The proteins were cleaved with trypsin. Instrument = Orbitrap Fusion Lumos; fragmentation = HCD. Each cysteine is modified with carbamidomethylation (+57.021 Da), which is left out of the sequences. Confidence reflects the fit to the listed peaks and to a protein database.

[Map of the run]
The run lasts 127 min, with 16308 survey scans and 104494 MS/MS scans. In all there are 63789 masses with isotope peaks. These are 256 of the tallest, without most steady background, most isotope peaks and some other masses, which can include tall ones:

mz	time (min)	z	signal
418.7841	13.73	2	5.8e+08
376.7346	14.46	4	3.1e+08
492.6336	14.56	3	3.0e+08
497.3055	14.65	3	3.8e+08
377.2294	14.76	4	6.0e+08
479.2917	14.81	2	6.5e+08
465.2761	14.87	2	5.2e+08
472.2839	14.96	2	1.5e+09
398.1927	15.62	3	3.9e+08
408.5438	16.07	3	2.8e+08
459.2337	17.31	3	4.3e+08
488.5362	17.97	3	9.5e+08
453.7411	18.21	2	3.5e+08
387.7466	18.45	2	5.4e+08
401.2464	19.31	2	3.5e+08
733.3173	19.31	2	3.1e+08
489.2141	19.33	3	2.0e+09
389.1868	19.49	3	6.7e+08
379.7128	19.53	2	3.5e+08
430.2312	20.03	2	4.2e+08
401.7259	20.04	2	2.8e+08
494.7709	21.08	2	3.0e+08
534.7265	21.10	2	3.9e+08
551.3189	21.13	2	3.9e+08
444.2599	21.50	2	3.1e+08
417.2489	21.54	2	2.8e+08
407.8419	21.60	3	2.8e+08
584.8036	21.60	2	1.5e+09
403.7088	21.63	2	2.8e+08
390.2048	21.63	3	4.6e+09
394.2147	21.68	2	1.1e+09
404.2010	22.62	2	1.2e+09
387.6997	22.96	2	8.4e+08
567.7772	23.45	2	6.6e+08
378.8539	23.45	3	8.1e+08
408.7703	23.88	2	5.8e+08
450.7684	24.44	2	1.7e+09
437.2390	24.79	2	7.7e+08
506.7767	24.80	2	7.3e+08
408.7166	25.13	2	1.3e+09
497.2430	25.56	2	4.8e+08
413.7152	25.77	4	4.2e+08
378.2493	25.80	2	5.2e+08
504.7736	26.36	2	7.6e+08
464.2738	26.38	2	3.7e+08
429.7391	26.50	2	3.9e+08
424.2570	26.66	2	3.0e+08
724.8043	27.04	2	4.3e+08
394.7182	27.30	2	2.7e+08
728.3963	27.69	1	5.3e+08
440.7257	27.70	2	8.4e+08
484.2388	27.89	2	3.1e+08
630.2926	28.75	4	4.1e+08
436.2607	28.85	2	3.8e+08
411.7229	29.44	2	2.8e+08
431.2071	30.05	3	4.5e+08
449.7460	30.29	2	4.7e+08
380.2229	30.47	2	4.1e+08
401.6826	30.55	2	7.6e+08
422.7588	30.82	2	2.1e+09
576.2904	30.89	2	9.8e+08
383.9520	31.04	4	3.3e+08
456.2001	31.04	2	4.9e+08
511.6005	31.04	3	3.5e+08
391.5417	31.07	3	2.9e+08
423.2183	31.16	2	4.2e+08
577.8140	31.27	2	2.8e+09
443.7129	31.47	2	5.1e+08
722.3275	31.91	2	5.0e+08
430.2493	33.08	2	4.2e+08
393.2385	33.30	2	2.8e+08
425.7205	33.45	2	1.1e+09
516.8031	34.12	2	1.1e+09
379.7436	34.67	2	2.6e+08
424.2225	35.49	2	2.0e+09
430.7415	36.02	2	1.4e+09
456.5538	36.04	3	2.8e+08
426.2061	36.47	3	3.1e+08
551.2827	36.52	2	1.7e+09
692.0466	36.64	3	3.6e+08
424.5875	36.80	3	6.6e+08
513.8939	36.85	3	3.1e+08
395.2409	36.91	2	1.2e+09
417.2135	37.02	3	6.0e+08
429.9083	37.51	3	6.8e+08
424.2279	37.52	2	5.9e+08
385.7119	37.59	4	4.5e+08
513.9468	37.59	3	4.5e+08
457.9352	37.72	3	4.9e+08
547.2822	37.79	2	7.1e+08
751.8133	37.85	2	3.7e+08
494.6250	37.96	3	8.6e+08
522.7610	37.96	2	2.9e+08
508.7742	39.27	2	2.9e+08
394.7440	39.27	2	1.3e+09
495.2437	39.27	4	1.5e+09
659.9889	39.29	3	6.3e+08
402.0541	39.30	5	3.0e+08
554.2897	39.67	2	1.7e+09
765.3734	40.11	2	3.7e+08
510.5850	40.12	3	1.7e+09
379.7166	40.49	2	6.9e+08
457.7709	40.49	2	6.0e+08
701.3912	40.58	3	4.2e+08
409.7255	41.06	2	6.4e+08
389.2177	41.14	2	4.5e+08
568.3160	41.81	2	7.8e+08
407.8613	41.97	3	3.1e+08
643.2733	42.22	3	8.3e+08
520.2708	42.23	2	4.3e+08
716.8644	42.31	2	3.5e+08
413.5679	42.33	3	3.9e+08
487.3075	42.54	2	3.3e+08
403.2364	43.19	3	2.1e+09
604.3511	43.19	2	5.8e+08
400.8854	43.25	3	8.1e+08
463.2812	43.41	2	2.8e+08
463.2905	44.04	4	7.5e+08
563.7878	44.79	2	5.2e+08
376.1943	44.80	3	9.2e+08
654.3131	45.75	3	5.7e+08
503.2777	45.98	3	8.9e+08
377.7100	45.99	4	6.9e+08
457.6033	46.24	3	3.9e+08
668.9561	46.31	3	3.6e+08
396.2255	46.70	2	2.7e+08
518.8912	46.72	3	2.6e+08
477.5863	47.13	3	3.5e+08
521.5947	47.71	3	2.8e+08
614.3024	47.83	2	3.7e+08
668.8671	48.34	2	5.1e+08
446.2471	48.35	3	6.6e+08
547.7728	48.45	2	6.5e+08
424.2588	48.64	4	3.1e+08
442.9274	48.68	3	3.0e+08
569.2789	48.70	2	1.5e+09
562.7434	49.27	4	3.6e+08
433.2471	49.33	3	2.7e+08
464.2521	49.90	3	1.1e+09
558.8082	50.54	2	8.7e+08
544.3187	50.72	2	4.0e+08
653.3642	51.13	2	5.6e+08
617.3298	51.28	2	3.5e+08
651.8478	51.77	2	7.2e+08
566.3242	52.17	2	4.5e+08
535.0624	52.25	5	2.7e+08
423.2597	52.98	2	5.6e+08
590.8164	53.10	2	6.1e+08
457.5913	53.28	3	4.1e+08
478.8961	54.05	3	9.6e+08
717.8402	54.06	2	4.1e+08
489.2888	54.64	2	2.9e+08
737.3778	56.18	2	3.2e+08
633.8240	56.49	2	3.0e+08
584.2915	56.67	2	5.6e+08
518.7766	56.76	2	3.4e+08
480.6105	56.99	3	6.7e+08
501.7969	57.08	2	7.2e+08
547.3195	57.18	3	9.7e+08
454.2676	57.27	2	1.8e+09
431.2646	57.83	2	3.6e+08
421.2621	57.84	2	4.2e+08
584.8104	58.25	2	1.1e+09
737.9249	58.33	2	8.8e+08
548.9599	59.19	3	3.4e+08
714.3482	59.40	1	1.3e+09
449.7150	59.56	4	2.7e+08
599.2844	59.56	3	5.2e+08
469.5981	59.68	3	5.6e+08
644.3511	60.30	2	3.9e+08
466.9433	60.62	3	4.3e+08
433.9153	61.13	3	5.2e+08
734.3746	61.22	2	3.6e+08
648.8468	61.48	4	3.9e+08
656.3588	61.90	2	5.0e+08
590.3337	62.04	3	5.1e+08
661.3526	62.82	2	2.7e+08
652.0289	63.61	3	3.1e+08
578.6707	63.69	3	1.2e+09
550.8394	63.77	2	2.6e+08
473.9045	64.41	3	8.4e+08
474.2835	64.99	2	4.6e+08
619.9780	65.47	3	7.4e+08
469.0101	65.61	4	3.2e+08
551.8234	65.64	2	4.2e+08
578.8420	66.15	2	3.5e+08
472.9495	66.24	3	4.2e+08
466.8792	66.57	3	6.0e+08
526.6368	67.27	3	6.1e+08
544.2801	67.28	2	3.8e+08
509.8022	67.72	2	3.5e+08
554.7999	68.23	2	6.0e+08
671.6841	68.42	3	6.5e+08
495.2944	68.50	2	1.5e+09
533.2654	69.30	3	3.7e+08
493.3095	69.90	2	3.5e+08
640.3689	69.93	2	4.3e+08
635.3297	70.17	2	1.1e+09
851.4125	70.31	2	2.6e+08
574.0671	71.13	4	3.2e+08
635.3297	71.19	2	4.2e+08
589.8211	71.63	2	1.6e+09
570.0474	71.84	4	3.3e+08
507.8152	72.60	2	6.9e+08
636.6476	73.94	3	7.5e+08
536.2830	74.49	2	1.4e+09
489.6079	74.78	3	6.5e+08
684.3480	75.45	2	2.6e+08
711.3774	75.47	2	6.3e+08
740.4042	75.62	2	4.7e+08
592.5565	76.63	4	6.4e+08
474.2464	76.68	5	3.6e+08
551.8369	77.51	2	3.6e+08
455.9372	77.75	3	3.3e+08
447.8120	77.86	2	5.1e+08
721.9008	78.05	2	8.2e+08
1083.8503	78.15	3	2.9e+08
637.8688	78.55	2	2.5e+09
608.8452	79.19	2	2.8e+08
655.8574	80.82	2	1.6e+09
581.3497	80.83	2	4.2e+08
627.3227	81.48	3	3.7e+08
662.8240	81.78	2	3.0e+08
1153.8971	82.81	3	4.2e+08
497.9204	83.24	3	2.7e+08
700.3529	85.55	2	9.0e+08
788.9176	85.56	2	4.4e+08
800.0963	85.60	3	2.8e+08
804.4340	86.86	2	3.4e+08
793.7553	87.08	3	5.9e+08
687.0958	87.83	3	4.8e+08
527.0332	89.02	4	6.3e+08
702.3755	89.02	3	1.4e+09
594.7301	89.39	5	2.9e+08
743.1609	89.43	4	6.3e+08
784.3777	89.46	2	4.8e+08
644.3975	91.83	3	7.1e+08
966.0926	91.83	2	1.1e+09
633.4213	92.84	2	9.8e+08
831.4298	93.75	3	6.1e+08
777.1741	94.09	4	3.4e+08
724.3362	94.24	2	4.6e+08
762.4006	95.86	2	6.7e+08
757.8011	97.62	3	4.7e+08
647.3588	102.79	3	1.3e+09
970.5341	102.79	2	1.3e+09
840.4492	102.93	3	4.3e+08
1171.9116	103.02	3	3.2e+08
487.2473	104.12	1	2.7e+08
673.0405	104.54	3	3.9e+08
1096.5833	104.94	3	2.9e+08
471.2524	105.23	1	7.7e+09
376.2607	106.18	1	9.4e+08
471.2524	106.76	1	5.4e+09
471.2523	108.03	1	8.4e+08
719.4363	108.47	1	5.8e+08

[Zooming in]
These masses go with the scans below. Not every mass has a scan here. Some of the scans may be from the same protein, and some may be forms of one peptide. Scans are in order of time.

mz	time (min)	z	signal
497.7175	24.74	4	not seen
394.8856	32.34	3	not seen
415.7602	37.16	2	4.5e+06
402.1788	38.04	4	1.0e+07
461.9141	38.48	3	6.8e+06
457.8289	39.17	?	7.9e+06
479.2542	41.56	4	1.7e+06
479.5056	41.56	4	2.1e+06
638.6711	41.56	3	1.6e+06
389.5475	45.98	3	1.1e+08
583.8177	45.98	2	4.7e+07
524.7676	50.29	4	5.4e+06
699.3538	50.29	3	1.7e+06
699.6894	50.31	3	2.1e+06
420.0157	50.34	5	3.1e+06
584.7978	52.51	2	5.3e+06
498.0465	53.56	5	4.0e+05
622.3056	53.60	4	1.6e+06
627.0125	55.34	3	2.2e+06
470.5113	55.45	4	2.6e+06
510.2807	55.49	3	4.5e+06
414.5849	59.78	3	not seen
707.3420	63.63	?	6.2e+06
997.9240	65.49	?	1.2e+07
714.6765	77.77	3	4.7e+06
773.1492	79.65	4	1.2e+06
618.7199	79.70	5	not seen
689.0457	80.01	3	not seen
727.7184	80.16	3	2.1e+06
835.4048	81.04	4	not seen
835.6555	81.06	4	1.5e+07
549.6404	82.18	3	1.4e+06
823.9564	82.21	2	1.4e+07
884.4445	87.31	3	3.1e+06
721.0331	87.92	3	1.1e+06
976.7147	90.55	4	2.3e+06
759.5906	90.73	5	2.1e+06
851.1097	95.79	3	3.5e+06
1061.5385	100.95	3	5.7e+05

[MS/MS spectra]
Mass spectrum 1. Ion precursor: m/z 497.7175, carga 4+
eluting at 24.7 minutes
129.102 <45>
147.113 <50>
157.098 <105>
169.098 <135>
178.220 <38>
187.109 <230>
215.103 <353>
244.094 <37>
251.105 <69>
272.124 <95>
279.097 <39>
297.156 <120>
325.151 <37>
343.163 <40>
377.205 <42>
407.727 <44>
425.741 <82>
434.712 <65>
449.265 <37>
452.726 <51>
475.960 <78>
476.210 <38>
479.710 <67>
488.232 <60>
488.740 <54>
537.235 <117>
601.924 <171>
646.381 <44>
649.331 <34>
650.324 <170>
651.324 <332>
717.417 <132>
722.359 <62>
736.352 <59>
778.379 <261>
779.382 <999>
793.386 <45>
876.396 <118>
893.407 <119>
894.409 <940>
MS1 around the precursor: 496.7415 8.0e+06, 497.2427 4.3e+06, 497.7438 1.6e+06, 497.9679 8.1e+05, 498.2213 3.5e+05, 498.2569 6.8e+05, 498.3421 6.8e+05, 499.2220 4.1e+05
Peptide: SPPQDHSCCSGALYHGSK, 0.25
Fragment assignments:
y1-H2O: 129.102
y1: 147.113
a2: 157.098
y17++++: 475.960
y17++++ 13C: 476.210
y16+++: 601.924

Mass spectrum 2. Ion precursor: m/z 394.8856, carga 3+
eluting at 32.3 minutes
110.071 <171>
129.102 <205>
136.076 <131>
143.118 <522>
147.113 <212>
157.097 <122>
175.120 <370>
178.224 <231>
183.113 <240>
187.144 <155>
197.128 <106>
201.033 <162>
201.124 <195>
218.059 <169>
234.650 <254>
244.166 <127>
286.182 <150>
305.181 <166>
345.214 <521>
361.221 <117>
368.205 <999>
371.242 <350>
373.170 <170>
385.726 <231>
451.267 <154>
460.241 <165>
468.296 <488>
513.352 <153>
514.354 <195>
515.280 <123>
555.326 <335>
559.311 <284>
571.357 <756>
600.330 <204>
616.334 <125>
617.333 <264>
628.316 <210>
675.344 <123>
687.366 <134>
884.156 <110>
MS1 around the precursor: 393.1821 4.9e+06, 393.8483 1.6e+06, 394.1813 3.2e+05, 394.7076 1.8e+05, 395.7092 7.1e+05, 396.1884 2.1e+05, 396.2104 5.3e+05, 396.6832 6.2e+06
Peptide: RGPGPYSPPVR, 0.95
Fragment assignments:
immonium Y: 136.076
y1: 175.120
y4++: 234.650
b4: 368.205
y3: 371.242
y4-NH3: 451.267
y4: 468.296
y5: 555.326
a6: 600.330
b6: 628.316

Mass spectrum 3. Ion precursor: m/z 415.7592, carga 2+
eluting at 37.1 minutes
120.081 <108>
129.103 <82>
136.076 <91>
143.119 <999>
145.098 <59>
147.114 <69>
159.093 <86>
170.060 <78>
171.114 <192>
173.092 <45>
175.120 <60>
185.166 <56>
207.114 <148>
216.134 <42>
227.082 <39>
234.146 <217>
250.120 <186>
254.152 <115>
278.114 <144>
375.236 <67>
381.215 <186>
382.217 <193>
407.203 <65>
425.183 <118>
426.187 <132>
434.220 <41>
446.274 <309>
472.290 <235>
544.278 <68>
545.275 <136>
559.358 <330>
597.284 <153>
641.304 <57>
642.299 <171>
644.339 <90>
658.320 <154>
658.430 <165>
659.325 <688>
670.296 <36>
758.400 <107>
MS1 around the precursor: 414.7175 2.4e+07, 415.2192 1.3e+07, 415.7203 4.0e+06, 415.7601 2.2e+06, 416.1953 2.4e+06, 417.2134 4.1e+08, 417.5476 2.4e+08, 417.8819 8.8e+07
Peptide: ATVIAVTR, 0.99
Fragment assignments:
a2: 145.098
b2: 173.092
y1: 175.120
b3-H2O: 254.152
y3: 375.236
y4: 446.274
y5: 559.358
y6: 658.430

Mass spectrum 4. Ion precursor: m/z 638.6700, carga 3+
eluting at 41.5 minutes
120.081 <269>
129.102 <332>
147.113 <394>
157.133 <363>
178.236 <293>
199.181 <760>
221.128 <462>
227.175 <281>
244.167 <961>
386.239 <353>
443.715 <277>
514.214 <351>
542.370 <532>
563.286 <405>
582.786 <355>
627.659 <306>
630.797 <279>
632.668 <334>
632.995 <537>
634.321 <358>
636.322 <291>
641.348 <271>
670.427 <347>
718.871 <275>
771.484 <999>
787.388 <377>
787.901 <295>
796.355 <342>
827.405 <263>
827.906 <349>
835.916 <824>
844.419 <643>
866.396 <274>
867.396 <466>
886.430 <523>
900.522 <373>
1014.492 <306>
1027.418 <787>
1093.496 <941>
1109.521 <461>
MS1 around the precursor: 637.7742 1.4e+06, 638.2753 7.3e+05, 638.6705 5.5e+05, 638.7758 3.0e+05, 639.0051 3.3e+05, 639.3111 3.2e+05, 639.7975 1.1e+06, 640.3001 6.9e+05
Peptide: LINHYMNQETQGKLPK, 0.99
Fragment assignments:
y1-H2O: 129.102
y1: 147.113
a2: 199.181
b2: 227.175
y2: 244.167
y7++: 386.239
b7++: 443.715
y5: 542.370
precursor-H2O+++: 632.668
precursor-NH3+++: 632.995
b5: 641.348
y6: 670.427
y12++: 718.871
y7: 771.484
y13++: 787.388
b14-NH3++: 827.405
b14-NH3++ 13C: 827.906
b14++: 835.916
y14++: 844.419
b7: 886.430
y8: 900.522
b8: 1014.492

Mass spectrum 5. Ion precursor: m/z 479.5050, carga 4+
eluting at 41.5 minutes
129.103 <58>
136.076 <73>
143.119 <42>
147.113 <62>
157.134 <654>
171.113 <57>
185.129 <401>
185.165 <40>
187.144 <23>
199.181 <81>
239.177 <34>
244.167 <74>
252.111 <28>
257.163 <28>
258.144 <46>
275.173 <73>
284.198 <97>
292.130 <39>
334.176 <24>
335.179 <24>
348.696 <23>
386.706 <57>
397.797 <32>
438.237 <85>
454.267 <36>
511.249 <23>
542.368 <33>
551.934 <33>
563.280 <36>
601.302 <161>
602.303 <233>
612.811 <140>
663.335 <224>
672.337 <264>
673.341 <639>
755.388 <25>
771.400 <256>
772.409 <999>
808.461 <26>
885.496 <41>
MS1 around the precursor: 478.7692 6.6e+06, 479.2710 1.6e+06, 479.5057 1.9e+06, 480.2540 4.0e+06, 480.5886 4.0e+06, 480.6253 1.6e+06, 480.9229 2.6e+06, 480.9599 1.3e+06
Peptide: LINHYMNQETQGKLPK picked at isotope +1, 0.65
Fragment assignments:
y1-H2O: 129.103
immonium Y: 136.076
y1: 147.113
a2: 199.181
y2: 244.167
y5: 542.368
y14+++: 563.280

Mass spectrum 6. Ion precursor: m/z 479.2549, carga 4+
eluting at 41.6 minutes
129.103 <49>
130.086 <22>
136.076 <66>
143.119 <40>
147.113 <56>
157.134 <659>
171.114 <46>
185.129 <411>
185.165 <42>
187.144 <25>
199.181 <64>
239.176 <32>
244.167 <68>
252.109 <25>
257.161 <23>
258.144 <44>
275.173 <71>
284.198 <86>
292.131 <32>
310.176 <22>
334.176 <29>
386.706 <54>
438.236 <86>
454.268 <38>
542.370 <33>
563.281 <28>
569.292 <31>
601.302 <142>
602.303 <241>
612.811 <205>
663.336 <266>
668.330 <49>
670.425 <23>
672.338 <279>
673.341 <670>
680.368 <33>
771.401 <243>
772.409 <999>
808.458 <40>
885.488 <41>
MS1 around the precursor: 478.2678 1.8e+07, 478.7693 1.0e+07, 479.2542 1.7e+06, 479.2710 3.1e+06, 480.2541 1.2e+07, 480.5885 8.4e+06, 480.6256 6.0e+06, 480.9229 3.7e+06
The same neutral mass as scan 4, in a different charge state and at about the same time. Recurring here: scan 4's y1, y2, y5 and y6.
Peptide: LINHYMNQETQGKLPK, 0.90
Fragment assignments:
y1-H2O: 129.103
y1-NH3: 130.086
immonium Y: 136.076
y1: 147.113
a2: 199.181
y2: 244.167
y5: 542.370
y14+++: 563.281
y6: 670.425
Likely co-fragmented peptide: ALVAYYQK [z=2] - b2 185.129, y2 275.173, b3 284.198, y3 438.236, y4 601.302, y5 672.338, y6 771.401

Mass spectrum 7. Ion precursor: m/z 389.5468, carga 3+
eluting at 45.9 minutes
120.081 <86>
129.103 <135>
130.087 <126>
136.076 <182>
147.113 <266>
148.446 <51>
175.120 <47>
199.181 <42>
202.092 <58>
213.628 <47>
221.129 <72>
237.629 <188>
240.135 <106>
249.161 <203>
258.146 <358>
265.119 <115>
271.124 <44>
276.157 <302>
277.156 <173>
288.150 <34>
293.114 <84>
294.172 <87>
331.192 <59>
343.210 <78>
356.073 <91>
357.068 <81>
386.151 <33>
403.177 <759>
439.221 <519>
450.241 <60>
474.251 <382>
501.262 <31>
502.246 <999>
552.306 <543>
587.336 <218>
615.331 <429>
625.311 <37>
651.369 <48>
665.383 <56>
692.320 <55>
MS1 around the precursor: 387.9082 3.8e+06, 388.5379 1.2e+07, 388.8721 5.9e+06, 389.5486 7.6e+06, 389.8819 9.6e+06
Peptide: MRDVILYEK, 0.99
Fragment assignments:
y1-H2O: 129.103
y1-NH3: 130.087
immonium Y: 136.076
y1: 147.113
b3++: 202.092
internal-LY-CO: 249.161
y2-H2O: 258.146
internal-YE-CO: 265.119
b2-NH3: 271.124
y2: 276.157
internal-LY: 277.156
b2: 288.150
internal-YE: 293.114
b3-NH3: 386.151
b3: 403.177
y3: 439.221
a4: 474.251
b4: 502.246
y4: 552.306
a5: 587.336
b5: 615.331
y5: 665.383

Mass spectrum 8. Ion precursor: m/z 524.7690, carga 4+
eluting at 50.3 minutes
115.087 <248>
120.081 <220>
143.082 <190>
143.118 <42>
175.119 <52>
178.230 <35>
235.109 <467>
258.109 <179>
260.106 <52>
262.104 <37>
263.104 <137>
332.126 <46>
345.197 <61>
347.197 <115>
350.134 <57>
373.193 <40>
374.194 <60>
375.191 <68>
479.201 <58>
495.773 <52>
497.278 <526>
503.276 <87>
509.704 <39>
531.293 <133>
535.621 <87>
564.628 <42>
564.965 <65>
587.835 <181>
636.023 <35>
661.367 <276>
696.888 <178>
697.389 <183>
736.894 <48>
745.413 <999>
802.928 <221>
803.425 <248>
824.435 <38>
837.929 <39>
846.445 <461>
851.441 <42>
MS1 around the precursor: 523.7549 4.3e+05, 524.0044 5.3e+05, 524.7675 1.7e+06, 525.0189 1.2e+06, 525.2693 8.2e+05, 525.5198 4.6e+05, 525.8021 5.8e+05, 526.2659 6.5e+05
Peptide: AADFSDPAFLAHTNRHVAR, 0.99
Fragment assignments:
a2: 115.087
immonium F: 120.081
b2: 143.082
y1: 175.119
internal-FS: 235.109
b3: 258.109
internal-DF: 263.104
internal-DFS-H2O: 332.126
internal-DFS: 350.134
y8++: 495.773
y13+++: 497.278
y9++: 531.293
y14+++: 535.621
y15+++: 564.628
y15+++ 13C: 564.965
y10++: 587.835
y11++: 661.367
y12++: 696.888
y12++ 13C: 697.389
y13-NH3++: 736.894
y13++: 745.413
y14++: 802.928
y14++ 13C: 803.425
y15-NH3++: 837.929
y15++: 846.445

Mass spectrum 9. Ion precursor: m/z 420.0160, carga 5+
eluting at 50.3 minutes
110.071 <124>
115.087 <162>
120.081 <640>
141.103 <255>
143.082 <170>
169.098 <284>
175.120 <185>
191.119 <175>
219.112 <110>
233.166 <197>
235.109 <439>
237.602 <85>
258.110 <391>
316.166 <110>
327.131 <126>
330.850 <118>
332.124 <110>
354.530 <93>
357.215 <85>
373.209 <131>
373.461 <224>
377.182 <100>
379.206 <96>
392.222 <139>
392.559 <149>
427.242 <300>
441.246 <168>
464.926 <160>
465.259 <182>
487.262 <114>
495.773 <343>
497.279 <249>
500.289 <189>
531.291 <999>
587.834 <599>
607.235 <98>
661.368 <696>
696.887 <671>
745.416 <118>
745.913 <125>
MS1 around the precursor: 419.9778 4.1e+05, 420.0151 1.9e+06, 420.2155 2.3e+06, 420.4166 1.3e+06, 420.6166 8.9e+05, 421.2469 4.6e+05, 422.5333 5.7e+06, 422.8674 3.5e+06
Same neutral mass as scan 8, at another charge and at about the same time. Recurring here: that scan's y1, y8++, y9++, y10++, y11++, y12++, y13++ and y13+++.
Peptide: AADFSDPAFLAHTNRHVAR, 0.99
Fragment assignments:
immonium H: 110.071
a2: 115.087
immonium F: 120.081
internal-PA-CO: 141.103
b2: 143.082
internal-PA: 169.098
y1: 175.120
internal-AF-CO: 191.119
internal-AF: 219.112
internal-FS: 235.109
b3: 258.110
internal-PAF: 316.166
y8+++: 330.850
y9+++: 354.530
y10+++: 392.222
y10+++ 13C: 392.559
y7++: 427.242
y11+++: 441.246
y12+++: 464.926
y4-NH3: 465.259
y8-NH3++: 487.262
y8++: 495.773
y13+++: 497.279
internal-PAFLA: 500.289
y9++: 531.291
y10++: 587.834
b6: 607.235
y11++: 661.368
y12++: 696.887
y13++: 745.416
y13++ 13C: 745.913

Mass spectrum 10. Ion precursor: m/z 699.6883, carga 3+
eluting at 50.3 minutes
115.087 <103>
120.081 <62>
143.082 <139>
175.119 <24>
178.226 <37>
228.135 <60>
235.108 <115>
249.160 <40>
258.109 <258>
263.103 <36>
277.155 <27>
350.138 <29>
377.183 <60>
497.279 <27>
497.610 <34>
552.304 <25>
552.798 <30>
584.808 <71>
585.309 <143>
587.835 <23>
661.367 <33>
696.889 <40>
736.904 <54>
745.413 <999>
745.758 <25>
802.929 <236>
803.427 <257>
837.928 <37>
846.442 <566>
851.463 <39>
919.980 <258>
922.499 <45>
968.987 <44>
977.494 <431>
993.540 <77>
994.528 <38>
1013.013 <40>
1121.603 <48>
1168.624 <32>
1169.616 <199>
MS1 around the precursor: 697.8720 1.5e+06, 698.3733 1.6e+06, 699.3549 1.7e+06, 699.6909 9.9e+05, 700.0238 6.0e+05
Peptide: AADFSDPAFLAHTNRHVAR picked at isotope +1, 0.99
Fragment assignments:
a2: 115.087
immonium F: 120.081
b2: 143.082
y1: 175.119
internal-FS: 235.108
b3: 258.109
internal-DF: 263.103
internal-DFS: 350.138
y10++: 587.835
y11++: 661.367
y12++: 696.889
y13-NH3++: 736.904
y13++: 745.413
y14++: 802.929
y14++ 13C: 803.427
y15-NH3++: 837.928
y15++: 846.442
y16++: 919.980
y17-NH3++: 968.987
y17++: 977.494
y18++: 1013.013

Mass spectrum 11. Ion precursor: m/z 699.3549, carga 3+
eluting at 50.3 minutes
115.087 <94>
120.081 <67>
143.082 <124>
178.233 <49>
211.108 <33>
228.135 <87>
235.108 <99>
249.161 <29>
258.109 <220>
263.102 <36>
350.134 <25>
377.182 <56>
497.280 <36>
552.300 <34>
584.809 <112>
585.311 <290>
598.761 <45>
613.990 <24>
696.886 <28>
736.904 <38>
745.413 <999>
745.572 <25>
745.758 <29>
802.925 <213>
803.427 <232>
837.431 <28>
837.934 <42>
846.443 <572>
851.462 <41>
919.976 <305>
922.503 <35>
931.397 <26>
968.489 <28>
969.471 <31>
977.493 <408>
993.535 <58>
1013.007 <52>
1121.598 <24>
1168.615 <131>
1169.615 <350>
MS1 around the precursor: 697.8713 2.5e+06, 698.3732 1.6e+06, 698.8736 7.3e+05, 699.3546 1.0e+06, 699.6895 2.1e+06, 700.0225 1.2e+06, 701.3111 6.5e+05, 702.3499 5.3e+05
The same neutral mass as scan 9, at another charge and at about the same time. Shared peaks include that scan's b2, b3, y12++ and y13++.
Peptide: AADFSDPAFLAHTNRHVAR, 0.90
Fragment assignments:
a2: 115.087
immonium F: 120.081
b2: 143.082
internal-FS: 235.108
b3: 258.109
internal-DF: 263.102
internal-DFS: 350.134
y12++: 696.886
y13-NH3++: 736.904
y13++: 745.413
y14++: 802.925
y14++ 13C: 803.427
y15-H2O++: 837.431
y15-NH3++: 837.934
y15++: 846.443
y16++: 919.976
y17-H2O++: 968.489
y17++: 977.493
y18++: 1013.007

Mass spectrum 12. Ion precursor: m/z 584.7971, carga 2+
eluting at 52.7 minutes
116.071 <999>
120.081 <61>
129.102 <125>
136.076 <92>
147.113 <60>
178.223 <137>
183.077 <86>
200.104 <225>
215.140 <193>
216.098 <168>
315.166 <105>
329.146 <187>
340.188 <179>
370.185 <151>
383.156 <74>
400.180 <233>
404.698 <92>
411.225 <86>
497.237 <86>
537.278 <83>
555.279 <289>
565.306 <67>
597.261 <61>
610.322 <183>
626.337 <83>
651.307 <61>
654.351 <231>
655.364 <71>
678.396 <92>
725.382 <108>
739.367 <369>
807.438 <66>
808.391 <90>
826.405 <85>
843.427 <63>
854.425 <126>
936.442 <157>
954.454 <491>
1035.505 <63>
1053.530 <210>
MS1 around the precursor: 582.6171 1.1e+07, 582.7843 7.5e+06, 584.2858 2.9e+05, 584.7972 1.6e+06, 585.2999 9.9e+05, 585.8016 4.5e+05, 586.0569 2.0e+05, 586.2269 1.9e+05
Peptide: AQEAPLESQVP, 0.99
Fragment assignments:
y1: 116.071
b2-NH3: 183.077
b2: 200.104
y2: 215.140
internal-SQ: 216.098
internal-SQV: 315.166
b3: 329.146
internal-PLE: 340.188
b4-NH3: 383.156
b4: 400.180
internal-EAPL: 411.225
b5: 497.237
internal-PLESQ: 555.279
b6: 610.322
y6-H2O: 654.351
b7: 739.367
b8-H2O: 808.391
b8: 826.405
b9-H2O: 936.442
b9: 954.454
b10-H2O: 1035.505
b10: 1053.530

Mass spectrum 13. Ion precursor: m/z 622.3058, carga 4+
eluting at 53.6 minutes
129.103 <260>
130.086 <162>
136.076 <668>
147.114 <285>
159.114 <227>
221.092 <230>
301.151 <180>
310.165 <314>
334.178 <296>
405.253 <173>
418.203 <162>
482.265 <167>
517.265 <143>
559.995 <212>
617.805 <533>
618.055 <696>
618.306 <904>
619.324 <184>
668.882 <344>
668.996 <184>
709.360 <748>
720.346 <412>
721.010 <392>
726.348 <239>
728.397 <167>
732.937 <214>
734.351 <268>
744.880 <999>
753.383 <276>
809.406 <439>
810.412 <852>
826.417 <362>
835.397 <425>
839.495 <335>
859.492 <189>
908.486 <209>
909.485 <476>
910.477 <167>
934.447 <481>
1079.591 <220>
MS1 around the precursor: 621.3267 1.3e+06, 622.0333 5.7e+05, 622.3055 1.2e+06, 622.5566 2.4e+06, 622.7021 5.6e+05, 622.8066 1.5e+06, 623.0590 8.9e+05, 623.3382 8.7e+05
Peptide: LLDRTEGREAFEAYTDHATYK, 0.90
Fragment assignments:
y1-H2O: 129.103
y1-NH3: 130.086
immonium Y: 136.076
y1: 147.114
y5++: 310.165
y7++: 418.203
y4: 482.265
precursor-H2O++++: 617.805
precursor-NH3++++: 618.055
precursor-NH3++++ 13C: 618.306
y5: 619.324
b12++: 709.360
b19+++: 726.348
b6: 728.397
y6: 734.351
b13++: 744.880
b14++: 826.417
y7: 835.397
b16++: 934.447

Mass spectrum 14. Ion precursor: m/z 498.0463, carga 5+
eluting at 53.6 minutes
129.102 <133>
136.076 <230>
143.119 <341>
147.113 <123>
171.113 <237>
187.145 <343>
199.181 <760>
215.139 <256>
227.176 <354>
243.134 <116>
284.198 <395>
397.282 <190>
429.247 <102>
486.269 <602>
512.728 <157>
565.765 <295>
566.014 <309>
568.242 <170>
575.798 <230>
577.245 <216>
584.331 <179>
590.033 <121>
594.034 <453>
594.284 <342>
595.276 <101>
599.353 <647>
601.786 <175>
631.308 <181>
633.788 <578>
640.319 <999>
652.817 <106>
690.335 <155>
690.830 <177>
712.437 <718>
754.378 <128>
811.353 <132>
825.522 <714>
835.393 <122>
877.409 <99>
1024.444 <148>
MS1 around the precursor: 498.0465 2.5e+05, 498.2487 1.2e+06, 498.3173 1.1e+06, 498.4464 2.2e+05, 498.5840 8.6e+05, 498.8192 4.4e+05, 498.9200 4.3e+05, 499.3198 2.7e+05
Peptide: LLDRTEGREAFEAYTDHATYK, 0.60
Fragment assignments:
y1-H2O: 129.102
immonium Y: 136.076
y1: 147.113
a2: 199.181
b2: 227.176
b5: 599.353
y7: 835.393
Likely co-fragmented peptide: AVILIGGPQK [z=2] - b2 171.113, b3 284.198, b4 397.282, y4 429.247, y5 486.269, y7 712.437, y8 825.522

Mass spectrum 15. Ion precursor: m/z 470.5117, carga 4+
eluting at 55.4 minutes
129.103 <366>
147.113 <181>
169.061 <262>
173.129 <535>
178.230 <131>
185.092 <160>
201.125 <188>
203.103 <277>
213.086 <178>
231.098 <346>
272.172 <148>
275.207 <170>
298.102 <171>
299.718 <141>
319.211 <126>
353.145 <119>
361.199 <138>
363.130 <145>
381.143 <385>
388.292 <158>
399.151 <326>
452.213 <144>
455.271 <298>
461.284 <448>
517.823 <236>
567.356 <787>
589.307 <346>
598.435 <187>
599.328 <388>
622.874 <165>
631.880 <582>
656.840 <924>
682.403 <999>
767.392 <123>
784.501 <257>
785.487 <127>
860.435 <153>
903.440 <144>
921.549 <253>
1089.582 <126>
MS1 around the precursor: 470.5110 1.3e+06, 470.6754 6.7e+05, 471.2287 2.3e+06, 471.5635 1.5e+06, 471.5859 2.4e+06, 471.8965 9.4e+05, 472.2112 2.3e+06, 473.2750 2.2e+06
Peptide: EGETVTEVIHGEPIIKK, 0.99
Fragment assignments:
y1-H2O: 129.103
y1: 147.113
b2-H2O: 169.061
internal-TV-CO: 173.129
internal-TV: 201.125
internal-ET-CO: 203.103
internal-ET-H2O: 213.086
internal-ET: 231.098
y2: 275.207
b3-H2O: 298.102
y5++: 299.718
y3: 388.292
b4-H2O: 399.151
y12+++: 455.271
y8++: 461.284
y9++: 517.823
y10++: 567.356
y5: 598.435
y11-H2O++: 622.874
y11++: 631.880
y12++: 682.403
y7: 784.501
y8: 921.549

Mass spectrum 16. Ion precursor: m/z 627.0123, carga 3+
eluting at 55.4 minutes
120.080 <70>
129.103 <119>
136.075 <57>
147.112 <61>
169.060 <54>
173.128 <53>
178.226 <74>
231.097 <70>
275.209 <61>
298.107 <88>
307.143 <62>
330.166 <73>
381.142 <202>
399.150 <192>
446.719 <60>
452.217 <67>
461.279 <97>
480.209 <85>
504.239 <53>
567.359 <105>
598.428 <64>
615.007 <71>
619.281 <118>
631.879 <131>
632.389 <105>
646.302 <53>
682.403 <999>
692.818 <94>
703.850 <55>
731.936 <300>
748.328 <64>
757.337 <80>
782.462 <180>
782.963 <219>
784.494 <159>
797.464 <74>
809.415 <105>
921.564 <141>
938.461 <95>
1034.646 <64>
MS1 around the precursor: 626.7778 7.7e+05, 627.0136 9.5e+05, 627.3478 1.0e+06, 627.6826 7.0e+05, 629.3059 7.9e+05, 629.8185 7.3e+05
Same neutral mass as scan 15, in a different charge state and at about the same time. The peaks in common include scan 15's y2, y5, y7, y8, y8++, y10++, y11++ and y12++.
Peptide: EGETVTEVIHGEPIIKK, 0.99
Fragment assignments:
y1-H2O: 129.103
y1: 147.112
b2-H2O: 169.060
internal-ET: 231.097
y2: 275.209
b3-H2O: 298.107
internal-ETV: 330.166
b4-H2O: 399.150
y8++: 461.279
y10++: 567.359
y5: 598.428
y11++: 631.879
y12++: 682.403
y13++: 731.936
y14++: 782.462
y14++ 13C: 782.963
y7: 784.494
y8: 921.564
y9: 1034.646

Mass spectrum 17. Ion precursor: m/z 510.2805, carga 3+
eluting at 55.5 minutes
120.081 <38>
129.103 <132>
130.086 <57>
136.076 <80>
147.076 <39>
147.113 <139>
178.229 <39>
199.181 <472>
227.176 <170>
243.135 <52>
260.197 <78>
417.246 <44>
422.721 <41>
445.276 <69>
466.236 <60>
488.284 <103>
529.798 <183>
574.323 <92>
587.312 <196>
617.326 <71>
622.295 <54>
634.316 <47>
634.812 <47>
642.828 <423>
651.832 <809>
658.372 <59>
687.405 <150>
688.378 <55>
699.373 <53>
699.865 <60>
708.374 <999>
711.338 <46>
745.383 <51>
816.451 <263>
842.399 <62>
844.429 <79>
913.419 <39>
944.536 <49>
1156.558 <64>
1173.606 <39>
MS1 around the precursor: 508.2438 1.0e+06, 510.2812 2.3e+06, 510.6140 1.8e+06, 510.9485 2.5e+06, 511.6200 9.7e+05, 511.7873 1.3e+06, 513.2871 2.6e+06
Peptide: ILEDNKELENALK, 0.99
Fragment assignments:
y1-H2O: 129.103
y1-NH3: 130.086
y1: 147.113
a2: 199.181
b2: 227.176
internal-LE: 243.135
y2: 260.197
y4: 445.276
y9++: 529.798
y5: 574.323
y10++: 587.312
y11-H2O++: 642.828
y11++: 651.832
y6: 687.405
y12-H2O++: 699.373
y12-NH3++: 699.865
y12++: 708.374
y7: 816.451
y8: 944.536
y10: 1173.606

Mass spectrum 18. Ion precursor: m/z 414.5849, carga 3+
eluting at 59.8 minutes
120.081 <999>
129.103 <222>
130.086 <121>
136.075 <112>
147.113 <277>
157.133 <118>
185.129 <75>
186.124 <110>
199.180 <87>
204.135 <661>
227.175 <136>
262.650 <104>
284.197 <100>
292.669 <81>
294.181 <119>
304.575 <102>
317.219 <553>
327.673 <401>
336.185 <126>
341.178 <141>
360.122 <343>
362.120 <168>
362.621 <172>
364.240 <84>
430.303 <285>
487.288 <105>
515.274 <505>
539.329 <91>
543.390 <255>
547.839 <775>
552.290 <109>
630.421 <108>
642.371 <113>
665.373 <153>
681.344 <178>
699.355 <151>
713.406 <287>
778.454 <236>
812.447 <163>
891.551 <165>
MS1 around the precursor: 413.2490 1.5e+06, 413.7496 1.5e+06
Peptide: FPRNPSLLLGK, 0.99
Fragment assignments:
immonium F: 120.081
y1-H2O: 129.103
y1-NH3: 130.086
y1: 147.113
y2-H2O: 186.124
internal-LL-CO: 199.180
y2: 204.135
internal-LL: 227.175
internal-LLG: 284.197
y3: 317.219
b6-H2O++: 341.178
y7++: 364.240
y4: 430.303
b4: 515.274
y10-NH3++: 539.329
y5: 543.390
y10++: 547.839
internal-PRNPS: 552.290
y6: 630.421
internal-PRNPSL: 665.373
b6-H2O: 681.344
b6: 699.355
b7: 812.447

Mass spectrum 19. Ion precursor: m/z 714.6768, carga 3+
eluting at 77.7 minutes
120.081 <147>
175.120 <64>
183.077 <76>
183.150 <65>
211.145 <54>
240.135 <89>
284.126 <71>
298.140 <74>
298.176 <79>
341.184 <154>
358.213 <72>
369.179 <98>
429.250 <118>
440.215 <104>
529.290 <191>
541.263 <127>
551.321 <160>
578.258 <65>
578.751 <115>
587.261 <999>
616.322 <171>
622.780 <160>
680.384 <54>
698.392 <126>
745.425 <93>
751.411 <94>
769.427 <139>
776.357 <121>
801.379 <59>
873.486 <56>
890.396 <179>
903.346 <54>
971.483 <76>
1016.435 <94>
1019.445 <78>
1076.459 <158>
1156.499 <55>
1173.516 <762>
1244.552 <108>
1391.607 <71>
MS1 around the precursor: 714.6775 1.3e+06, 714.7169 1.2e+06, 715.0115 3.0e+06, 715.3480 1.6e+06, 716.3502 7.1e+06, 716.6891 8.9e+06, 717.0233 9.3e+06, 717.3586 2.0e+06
Peptide: [+42.0106]-SAPAATPIFAPGENCSPAWR, 0.99
Fragment assignments:
immonium F: 120.081
y1: 175.120
b2-H2O: 183.077
internal-PI-CO: 183.150
internal-PI: 211.145
internal-APA: 240.135
internal-PGE: 284.126
b3: 298.140
a4: 341.184
internal-PIF: 358.213
b4: 369.179
internal-PIFA: 429.250
b5: 440.215
y4: 529.290
b6: 541.263
internal-PAATPI: 551.321
y10-H2O++: 578.258
y10-NH3++: 578.751
y10++: 587.261
y5: 616.322
y11++: 622.780
b8: 751.411
y6: 776.357
y14++: 801.379
y7: 890.396
y18++: 971.483
y8: 1019.445
y9: 1076.459
y10-NH3: 1156.499
y10: 1173.516
y11: 1244.552
y12: 1391.607

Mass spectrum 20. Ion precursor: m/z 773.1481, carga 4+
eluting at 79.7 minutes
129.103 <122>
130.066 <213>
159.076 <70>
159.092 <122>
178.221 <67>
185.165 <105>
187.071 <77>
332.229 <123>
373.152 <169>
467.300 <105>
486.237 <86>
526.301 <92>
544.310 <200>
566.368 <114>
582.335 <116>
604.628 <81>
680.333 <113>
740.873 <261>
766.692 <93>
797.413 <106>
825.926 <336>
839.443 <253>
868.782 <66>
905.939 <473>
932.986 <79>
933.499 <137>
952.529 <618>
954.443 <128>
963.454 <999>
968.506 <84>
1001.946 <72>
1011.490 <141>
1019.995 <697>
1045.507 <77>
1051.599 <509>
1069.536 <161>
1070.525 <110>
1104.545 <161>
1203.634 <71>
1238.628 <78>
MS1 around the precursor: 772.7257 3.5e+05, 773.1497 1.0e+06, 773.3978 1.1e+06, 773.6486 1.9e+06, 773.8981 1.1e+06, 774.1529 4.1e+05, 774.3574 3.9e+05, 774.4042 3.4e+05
Peptide: GEWIKPGAIVIDCGINYVTDDTKPN[+0.9840]GKK, 0.98
Fragment assignments:
y1-H2O: 129.103
a2: 159.076
immonium W: 159.092
b2: 187.071
y3: 332.229
b3: 373.152
b4: 486.237
b10++: 526.301
y5: 544.310
y18+++: 680.333
y13++: 740.873
y14++: 797.413
y15++: 825.926
b8: 839.443
y24+++: 868.782
y16++: 905.939
b9: 952.529
y17-H2O++: 954.443
y17++: 963.454
y26+++: 968.506
y18-NH3++: 1011.490
y18++: 1019.995
b10: 1051.599
y19++: 1069.536
y10: 1104.545
y11: 1203.634
y23++: 1238.628

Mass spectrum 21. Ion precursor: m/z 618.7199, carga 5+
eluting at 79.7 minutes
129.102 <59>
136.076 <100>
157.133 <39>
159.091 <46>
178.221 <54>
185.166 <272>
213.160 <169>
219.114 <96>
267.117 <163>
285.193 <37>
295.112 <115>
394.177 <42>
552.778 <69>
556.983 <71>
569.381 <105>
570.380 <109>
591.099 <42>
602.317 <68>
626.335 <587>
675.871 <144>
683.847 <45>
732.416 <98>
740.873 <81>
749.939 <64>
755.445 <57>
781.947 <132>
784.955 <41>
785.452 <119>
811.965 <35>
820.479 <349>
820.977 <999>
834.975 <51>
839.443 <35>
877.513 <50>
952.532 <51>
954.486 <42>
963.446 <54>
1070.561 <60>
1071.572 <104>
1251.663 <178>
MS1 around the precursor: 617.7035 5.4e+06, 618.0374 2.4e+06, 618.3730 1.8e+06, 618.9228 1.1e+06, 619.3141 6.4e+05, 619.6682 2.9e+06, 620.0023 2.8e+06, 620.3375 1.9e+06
The same neutral mass as scan 20, at another charge and at about the same time. The peaks in common include scan 20's b8, b9, y13++ and y17++.
Peptide: GEWIKPGAIVIDCGINYVTDDTKPN[+0.9840]GKK, 0.70
Fragment assignments:
y1-H2O: 129.102
immonium Y: 136.076
immonium W: 159.091
y10++: 552.778
y11++: 602.317
y12++: 683.847
y13++: 740.873
y7-H2O: 755.445
b8: 839.443
b9: 952.532
y17++: 963.446

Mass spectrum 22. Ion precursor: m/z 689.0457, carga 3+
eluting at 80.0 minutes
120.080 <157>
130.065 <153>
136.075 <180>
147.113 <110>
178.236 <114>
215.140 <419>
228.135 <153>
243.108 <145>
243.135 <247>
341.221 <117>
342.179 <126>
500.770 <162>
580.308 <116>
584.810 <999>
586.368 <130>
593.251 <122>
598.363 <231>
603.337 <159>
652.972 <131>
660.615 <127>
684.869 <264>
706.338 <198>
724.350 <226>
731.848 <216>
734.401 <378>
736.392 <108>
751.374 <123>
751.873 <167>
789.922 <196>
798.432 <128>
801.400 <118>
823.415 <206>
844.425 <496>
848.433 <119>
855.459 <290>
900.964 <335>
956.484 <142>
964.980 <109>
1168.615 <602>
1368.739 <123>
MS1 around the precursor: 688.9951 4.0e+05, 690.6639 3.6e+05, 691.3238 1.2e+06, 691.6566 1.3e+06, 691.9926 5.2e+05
Peptide: ELLNQVSIPAHFVALNGDK, 0.90
Fragment assignments:
immonium F: 120.080
y1: 147.113
a2: 215.140
internal-LN: 228.135
internal-NQ: 243.108
b2: 243.135
internal-LLN: 341.221
internal-NQV: 342.179
y9++: 500.770
b5-H2O: 580.308
y11++: 584.810
y13++: 684.869
y14++: 734.401
y15-NH3++: 789.922
y15++: 798.432
y16++: 855.459
y11: 1168.615
y13: 1368.739

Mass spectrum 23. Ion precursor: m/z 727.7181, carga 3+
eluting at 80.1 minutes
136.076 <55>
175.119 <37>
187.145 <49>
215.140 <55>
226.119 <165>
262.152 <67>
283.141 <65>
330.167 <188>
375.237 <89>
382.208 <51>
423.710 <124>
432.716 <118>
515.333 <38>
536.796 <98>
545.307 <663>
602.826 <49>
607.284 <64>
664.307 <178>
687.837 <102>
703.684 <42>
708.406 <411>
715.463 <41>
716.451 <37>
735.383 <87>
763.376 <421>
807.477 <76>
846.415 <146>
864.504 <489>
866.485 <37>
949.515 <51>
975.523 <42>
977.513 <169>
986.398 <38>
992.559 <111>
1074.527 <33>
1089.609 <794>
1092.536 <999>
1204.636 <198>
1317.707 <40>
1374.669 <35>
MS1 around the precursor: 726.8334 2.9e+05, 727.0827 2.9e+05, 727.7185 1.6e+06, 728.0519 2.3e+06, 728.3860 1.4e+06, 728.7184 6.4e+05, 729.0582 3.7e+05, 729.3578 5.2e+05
Peptide: RESYAGVTLDPQGVYGIISR, 0.99
Fragment assignments:
immonium Y: 136.076
y1: 175.119
internal-TL-CO: 187.145
internal-TL: 215.140
internal-PQ: 226.119
y2: 262.152
internal-PQG: 283.141
internal-TLD: 330.167
y3: 375.237
internal-PQGV: 382.208
b8-H2O++: 423.710
b8++: 432.716
y10-NH3++: 536.796
y10++: 545.307
y11++: 602.826
b5: 607.284
b6: 664.307
b13++: 687.837
y6: 708.406
a7: 735.383
b7: 763.376
y7: 807.477
b8-H2O: 846.415
y8: 864.504
a9: 949.515
y9-NH3: 975.523
b9: 977.513
y9: 992.559
b10-H2O: 1074.527
y10: 1089.609
b10: 1092.536
y11: 1204.636
b13: 1374.669

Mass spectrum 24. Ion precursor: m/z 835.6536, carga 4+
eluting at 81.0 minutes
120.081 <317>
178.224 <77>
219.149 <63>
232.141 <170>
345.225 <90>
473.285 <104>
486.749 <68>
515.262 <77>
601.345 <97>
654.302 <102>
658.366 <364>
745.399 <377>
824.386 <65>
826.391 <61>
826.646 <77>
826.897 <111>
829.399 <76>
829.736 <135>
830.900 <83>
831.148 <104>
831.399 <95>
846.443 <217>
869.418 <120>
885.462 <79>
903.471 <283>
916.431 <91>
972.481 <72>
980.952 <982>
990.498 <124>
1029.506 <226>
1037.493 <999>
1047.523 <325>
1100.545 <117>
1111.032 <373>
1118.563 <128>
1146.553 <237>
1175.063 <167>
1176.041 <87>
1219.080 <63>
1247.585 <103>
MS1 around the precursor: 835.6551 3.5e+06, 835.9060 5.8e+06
Peptide: VFDLEQHPSCRYDALEIFAGSGTSGQQLGR picked at isotope +1, 0.99
Fragment assignments:
immonium F: 120.081
a2: 219.149
y2: 232.141
y3: 345.225
y4: 473.285
y10-H2O++: 486.749
y11-H2O++: 515.262
y5: 601.345
b16+++: 654.302
y6: 658.366
y7: 745.399
precursor-H2O++++: 830.900
precursor-NH3++++: 831.148
precursor-NH3++++ 13C: 831.399
y8: 846.443
b7: 869.418
y9-H2O: 885.462
y9: 903.471
b15++: 916.431
y10-H2O: 972.481
b16++: 980.952
y10: 990.498
y11-H2O: 1029.506
b17++: 1037.493
y11: 1047.523
y12-H2O: 1100.545
b18++: 1111.032
y12: 1118.563
b19++: 1146.553
b20++: 1175.063

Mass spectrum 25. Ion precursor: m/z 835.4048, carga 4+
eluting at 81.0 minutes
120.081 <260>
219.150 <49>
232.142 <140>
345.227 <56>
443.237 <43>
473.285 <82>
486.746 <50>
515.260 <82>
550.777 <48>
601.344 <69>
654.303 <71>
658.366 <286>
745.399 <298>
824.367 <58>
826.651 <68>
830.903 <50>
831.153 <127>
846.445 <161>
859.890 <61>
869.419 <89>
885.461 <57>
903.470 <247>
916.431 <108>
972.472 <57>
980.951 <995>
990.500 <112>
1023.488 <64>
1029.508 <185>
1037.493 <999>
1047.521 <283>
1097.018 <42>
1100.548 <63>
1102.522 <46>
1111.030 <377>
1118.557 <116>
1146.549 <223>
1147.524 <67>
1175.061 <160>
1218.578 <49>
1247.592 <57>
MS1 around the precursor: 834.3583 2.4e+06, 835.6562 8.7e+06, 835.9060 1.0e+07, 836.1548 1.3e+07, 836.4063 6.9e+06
Peptide: VFDLEQHPSCRYDALEIFAGSGTSGQQLGR, 0.99
Fragment assignments:
immonium F: 120.081
a2: 219.150
y2: 232.142
y3: 345.227
y9-H2O++: 443.237
y4: 473.285
y10-H2O++: 486.746
y11-H2O++: 515.260
y12-H2O++: 550.777
y5: 601.344
b16+++: 654.303
y6: 658.366
y7: 745.399
b13++: 824.367
precursor-H2O++++: 830.903
precursor-NH3++++: 831.153
y8: 846.445
b14++: 859.890
b7: 869.419
y9-H2O: 885.461
y9: 903.470
b15++: 916.431
b16++: 980.951
y10: 990.500
y11-H2O: 1029.508
b17++: 1037.493
y11: 1047.521
y12-H2O: 1100.548
b18-NH3++: 1102.522
b18++: 1111.030
y12: 1118.557
b19++: 1146.549
b20++: 1175.061
b21++: 1218.578

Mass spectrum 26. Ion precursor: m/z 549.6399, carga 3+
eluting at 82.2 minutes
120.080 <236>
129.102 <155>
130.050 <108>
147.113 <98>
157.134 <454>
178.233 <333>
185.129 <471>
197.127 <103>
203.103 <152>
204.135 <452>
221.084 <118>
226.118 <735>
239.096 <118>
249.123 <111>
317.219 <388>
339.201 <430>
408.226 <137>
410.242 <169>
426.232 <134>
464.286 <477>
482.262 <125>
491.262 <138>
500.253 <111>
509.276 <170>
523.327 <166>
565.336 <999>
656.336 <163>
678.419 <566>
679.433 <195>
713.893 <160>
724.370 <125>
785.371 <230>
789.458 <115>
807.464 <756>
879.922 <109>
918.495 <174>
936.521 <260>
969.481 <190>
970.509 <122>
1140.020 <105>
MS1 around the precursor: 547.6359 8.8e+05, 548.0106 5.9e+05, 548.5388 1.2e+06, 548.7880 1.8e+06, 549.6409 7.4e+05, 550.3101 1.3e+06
Peptide: LAPQLSTEELTFLGK, 0.99
Fragment assignments:
immonium F: 120.080
y1-H2O: 129.102
y1: 147.113
a2: 157.134
b2: 185.129
y2: 204.135
internal-PQ: 226.118
internal-TF: 249.123
y3: 317.219
internal-PQL: 339.201
b4: 410.242
y4: 464.286
b5: 523.327
y5: 565.336
y6: 678.419
y7-H2O: 789.458
y7: 807.464
y8-H2O: 918.495
y8: 936.521
b9: 969.481

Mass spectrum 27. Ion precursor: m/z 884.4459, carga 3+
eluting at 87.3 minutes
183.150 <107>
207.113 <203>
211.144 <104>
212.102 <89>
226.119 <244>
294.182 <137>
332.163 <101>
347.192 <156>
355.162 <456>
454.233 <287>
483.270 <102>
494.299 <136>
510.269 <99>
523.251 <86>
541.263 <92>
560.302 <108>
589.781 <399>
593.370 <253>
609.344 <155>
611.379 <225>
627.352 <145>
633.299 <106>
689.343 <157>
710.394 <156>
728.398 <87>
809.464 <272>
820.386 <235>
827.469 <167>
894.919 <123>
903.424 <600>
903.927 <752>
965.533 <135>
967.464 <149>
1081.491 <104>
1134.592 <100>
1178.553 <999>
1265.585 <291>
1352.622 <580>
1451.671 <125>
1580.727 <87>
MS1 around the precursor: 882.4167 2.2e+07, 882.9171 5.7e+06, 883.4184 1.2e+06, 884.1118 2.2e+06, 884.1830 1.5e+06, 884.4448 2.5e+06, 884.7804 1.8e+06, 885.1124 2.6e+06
Peptide: SFPITVTVPQEVSSPDFMENAVEK, 0.90
Fragment assignments:
a2: 207.113
b3: 332.163
internal-PQE: 355.162
internal-VPQE: 454.233
internal-PQEVS: 541.263
y5: 560.302
internal-PITVTV: 611.379
b6-H2O: 627.352
y6: 689.343
b7-H2O: 728.398
y7: 820.386
b8-H2O: 827.469
y16-H2O++: 894.919
y16++: 903.927
y8: 967.464

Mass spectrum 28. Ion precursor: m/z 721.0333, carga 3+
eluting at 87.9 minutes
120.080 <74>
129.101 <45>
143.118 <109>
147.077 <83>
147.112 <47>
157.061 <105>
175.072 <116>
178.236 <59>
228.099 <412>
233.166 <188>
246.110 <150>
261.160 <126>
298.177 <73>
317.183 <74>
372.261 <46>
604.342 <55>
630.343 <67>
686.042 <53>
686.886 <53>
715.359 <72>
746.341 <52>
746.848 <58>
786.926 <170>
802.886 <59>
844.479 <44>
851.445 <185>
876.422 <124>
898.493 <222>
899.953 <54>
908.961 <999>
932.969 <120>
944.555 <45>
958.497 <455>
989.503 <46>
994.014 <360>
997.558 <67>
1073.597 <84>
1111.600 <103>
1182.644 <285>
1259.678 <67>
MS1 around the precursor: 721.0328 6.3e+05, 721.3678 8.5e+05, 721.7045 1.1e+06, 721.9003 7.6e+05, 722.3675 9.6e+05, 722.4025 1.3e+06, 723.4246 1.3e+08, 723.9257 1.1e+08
Peptide: SSAVDEEALWEQLVRATEK, 0.99
Fragment assignments:
y1-H2O: 129.101
a2: 147.077
y1: 147.112
b2-H2O: 157.061
b2: 175.072
b3-H2O: 228.099
b3: 246.110
y5: 604.342
y10++: 630.343
y11++: 686.886
precursor-NH3+++: 715.359
y13++: 786.926
y14++: 851.445
y15-H2O++: 899.953
y15++: 908.961
y8: 944.555
y16++: 958.497
y17++: 994.014
y9: 1073.597
y10: 1259.678

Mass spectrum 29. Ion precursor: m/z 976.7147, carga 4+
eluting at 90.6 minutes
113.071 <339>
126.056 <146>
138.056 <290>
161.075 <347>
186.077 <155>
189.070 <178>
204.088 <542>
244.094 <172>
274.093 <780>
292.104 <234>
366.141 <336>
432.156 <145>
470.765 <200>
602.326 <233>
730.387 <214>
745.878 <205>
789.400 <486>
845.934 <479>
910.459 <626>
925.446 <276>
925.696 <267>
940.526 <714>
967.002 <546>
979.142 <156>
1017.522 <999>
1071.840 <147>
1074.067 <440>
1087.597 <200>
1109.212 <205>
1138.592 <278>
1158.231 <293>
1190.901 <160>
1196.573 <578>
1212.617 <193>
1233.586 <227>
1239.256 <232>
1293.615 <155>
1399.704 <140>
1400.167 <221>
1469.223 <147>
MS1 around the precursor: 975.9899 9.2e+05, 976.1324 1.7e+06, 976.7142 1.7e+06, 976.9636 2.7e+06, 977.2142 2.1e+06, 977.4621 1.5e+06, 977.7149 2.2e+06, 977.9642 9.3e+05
Peptide: GMQDFNYLHTNCFEITLELSCDKFPLQGELQR, 0.99
Fragment assignments:
a2: 161.075
b2: 189.070
internal-QD: 244.094
b4: 432.156
y8++: 470.765
y5: 602.326
y6: 730.387
y12++: 745.878
y13++: 789.400
y14++: 845.934
y15++: 910.459
y8: 940.526
y16++: 967.002
y24+++: 979.142
y17++: 1017.522
y18++: 1074.067
y9: 1087.597
y27+++: 1109.212
y19++: 1138.592
y28+++: 1158.231
y29+++: 1196.573
y30+++: 1239.256

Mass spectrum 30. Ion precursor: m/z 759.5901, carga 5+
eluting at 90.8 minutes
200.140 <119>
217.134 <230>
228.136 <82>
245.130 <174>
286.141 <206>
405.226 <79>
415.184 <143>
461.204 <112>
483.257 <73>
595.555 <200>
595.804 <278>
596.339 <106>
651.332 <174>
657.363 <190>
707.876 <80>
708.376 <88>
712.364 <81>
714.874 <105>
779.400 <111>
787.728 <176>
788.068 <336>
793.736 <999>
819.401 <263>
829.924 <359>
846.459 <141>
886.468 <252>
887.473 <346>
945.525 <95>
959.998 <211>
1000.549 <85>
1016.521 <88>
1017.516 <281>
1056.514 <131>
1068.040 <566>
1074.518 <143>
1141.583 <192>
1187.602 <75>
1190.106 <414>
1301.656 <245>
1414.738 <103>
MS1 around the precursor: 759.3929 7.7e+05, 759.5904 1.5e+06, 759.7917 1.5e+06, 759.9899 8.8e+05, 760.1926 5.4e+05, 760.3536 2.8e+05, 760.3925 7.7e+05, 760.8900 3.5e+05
Peptide: DGIEPGHIPGTINIPFTDFLTEDGLEKSPEEIRR picked at isotope +1, 0.90
Fragment assignments:
internal-IN-CO: 200.140
internal-PF-CO: 217.134
internal-IN: 228.136
internal-PF: 245.130
b3: 286.141
internal-PGHI: 405.226
b4: 415.184
internal-PFTD: 461.204
internal-PGTIN: 483.257
internal-PGTINI: 596.339
b13++: 651.332
y11++: 657.363
b14++: 707.876
b14++ 13C: 708.376
y18+++: 712.364
y12++: 714.874
y13++: 779.400
y20+++: 793.736
b8: 819.401
b16++: 829.924
y7: 886.468
y7 13C: 887.473
y16++: 959.998
y17++: 1017.516
b11-H2O: 1056.514
b20++: 1068.040
b11: 1074.518
y19++: 1141.583
b12: 1187.602
y20++: 1190.106
b13: 1301.656
b14: 1414.738

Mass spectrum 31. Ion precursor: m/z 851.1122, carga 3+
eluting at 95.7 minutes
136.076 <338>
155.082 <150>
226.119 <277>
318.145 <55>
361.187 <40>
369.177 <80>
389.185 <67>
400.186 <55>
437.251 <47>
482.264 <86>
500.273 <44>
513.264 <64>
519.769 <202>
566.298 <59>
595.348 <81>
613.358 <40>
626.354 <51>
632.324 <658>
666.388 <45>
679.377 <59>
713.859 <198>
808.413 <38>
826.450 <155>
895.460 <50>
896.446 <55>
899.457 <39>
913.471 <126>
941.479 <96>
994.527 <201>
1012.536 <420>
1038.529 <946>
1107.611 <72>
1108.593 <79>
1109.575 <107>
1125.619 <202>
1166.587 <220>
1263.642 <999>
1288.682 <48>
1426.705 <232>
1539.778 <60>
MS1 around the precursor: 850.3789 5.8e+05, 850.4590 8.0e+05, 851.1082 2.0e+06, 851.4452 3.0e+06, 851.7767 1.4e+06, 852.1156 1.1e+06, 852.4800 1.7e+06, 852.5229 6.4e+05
Peptide: EGTVLLADNVIYPGAPDFLEYVR, 0.99
Fragment assignments:
immonium Y: 136.076
internal-PG: 155.082
internal-PGA: 226.119
internal-YPG: 318.145
b4-H2O: 369.177
internal-YPGA: 389.185
internal-ADNV: 400.186
y3: 437.251
b5-H2O: 482.264
b5: 500.273
y8++: 519.769
y4: 566.298
b6-H2O: 595.348
b6: 613.358
y11++: 632.324
b7-H2O: 666.388
y5: 679.377
y12++: 713.859
y6: 826.450
b9-H2O: 895.460
b9-NH3: 896.446
b9: 913.471
y7: 941.479
b10-H2O: 994.527
b10: 1012.536
y8: 1038.529
b11-H2O: 1107.611
b11-NH3: 1108.593
y9: 1109.575
b11: 1125.619
y10: 1166.587
y11: 1263.642
b12: 1288.682
y12: 1426.705
y13: 1539.778

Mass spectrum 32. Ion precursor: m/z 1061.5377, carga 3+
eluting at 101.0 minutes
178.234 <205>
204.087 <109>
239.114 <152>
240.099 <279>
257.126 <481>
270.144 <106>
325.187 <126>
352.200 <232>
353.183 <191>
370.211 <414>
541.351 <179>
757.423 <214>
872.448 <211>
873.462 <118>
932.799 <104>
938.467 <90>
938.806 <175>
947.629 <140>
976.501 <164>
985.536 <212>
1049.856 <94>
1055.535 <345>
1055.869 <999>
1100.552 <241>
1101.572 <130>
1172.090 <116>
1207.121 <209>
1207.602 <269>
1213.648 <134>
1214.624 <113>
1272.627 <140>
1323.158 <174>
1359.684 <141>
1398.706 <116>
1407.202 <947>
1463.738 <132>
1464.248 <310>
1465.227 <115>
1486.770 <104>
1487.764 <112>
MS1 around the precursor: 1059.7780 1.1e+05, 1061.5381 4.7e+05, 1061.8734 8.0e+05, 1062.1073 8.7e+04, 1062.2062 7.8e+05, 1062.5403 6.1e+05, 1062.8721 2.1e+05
Peptide: QQLPATMADTFLEHLCLLDIDSEPVVAR, 0.90
Fragment assignments:
b2-H2O: 239.114
b2-NH3: 240.099
b2: 257.126
internal-PAT: 270.144
b3-H2O: 352.200
b3-NH3: 353.183
b3: 370.211
y5: 541.351
y7: 757.423
y8: 872.448
y25+++: 938.467
y25+++ 13C: 938.806
y9: 985.536
precursor-H2O+++: 1055.535
precursor-NH3+++: 1055.869
y10: 1100.552
y21++: 1207.121
y11: 1213.648
y22++: 1272.627
y23++: 1323.158
y25-NH3++: 1398.706
y25++: 1407.202
y26++: 1463.738
y26++ 13C: 1464.248
y13: 1486.770
y13 13C: 1487.764

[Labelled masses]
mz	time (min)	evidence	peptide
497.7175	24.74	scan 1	SPPQDHSCCSGALYHGSK (only a guess)
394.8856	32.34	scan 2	RGPGPYSPPVR
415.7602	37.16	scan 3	ATVIAVTR
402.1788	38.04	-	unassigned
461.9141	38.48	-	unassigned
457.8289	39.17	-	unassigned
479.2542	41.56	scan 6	LINHYMNQETQGKLPK
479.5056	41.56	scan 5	LINHYMNQETQGKLPK picked at isotope +1 (uncertain)
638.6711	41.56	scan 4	LINHYMNQETQGKLPK
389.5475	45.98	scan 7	MRDVILYEK
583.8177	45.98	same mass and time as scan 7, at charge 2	MRDVILYEK
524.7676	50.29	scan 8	AADFSDPAFLAHTNRHVAR
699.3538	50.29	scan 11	AADFSDPAFLAHTNRHVAR
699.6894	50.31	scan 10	AADFSDPAFLAHTNRHVAR picked at isotope +1
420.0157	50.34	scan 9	AADFSDPAFLAHTNRHVAR
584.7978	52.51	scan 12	AQEAPLESQVP
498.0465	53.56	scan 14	LLDRTEGREAFEAYTDHATYK (uncertain)
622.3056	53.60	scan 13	LLDRTEGREAFEAYTDHATYK
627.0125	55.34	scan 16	EGETVTEVIHGEPIIKK
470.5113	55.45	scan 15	EGETVTEVIHGEPIIKK
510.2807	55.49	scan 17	ILEDNKELENALK
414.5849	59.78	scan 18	FPRNPSLLLGK
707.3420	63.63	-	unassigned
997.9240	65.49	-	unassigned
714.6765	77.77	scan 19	[+42.0106]-SAPAATPIFAPGENCSPAWR
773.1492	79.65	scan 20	GEWIKPGAIVIDCGINYVTDDTKPN[+0.9840]GKK
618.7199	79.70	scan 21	GEWIKPGAIVIDCGINYVTDDTKPN[+0.9840]GKK (uncertain)
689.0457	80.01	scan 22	ELLNQVSIPAHFVALNGDK
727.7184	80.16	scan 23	RESYAGVTLDPQGVYGIISR
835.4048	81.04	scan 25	VFDLEQHPSCRYDALEIFAGSGTSGQQLGR
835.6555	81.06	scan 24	VFDLEQHPSCRYDALEIFAGSGTSGQQLGR picked at isotope +1
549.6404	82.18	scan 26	LAPQLSTEELTFLGK
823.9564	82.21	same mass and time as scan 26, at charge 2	LAPQLSTEELTFLGK
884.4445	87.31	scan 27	SFPITVTVPQEVSSPDFMENAVEK
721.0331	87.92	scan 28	SSAVDEEALWEQLVRATEK
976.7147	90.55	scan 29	GMQDFNYLHTNCFEITLELSCDKFPLQGELQR
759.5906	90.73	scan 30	DGIEPGHIPGTINIPFTDFLTEDGLEKSPEEIRR picked at isotope +1
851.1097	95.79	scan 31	EGTVLLADNVIYPGAPDFLEYVR
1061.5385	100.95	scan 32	QQLPATMADTFLEHLCLLDIDSEPVVAR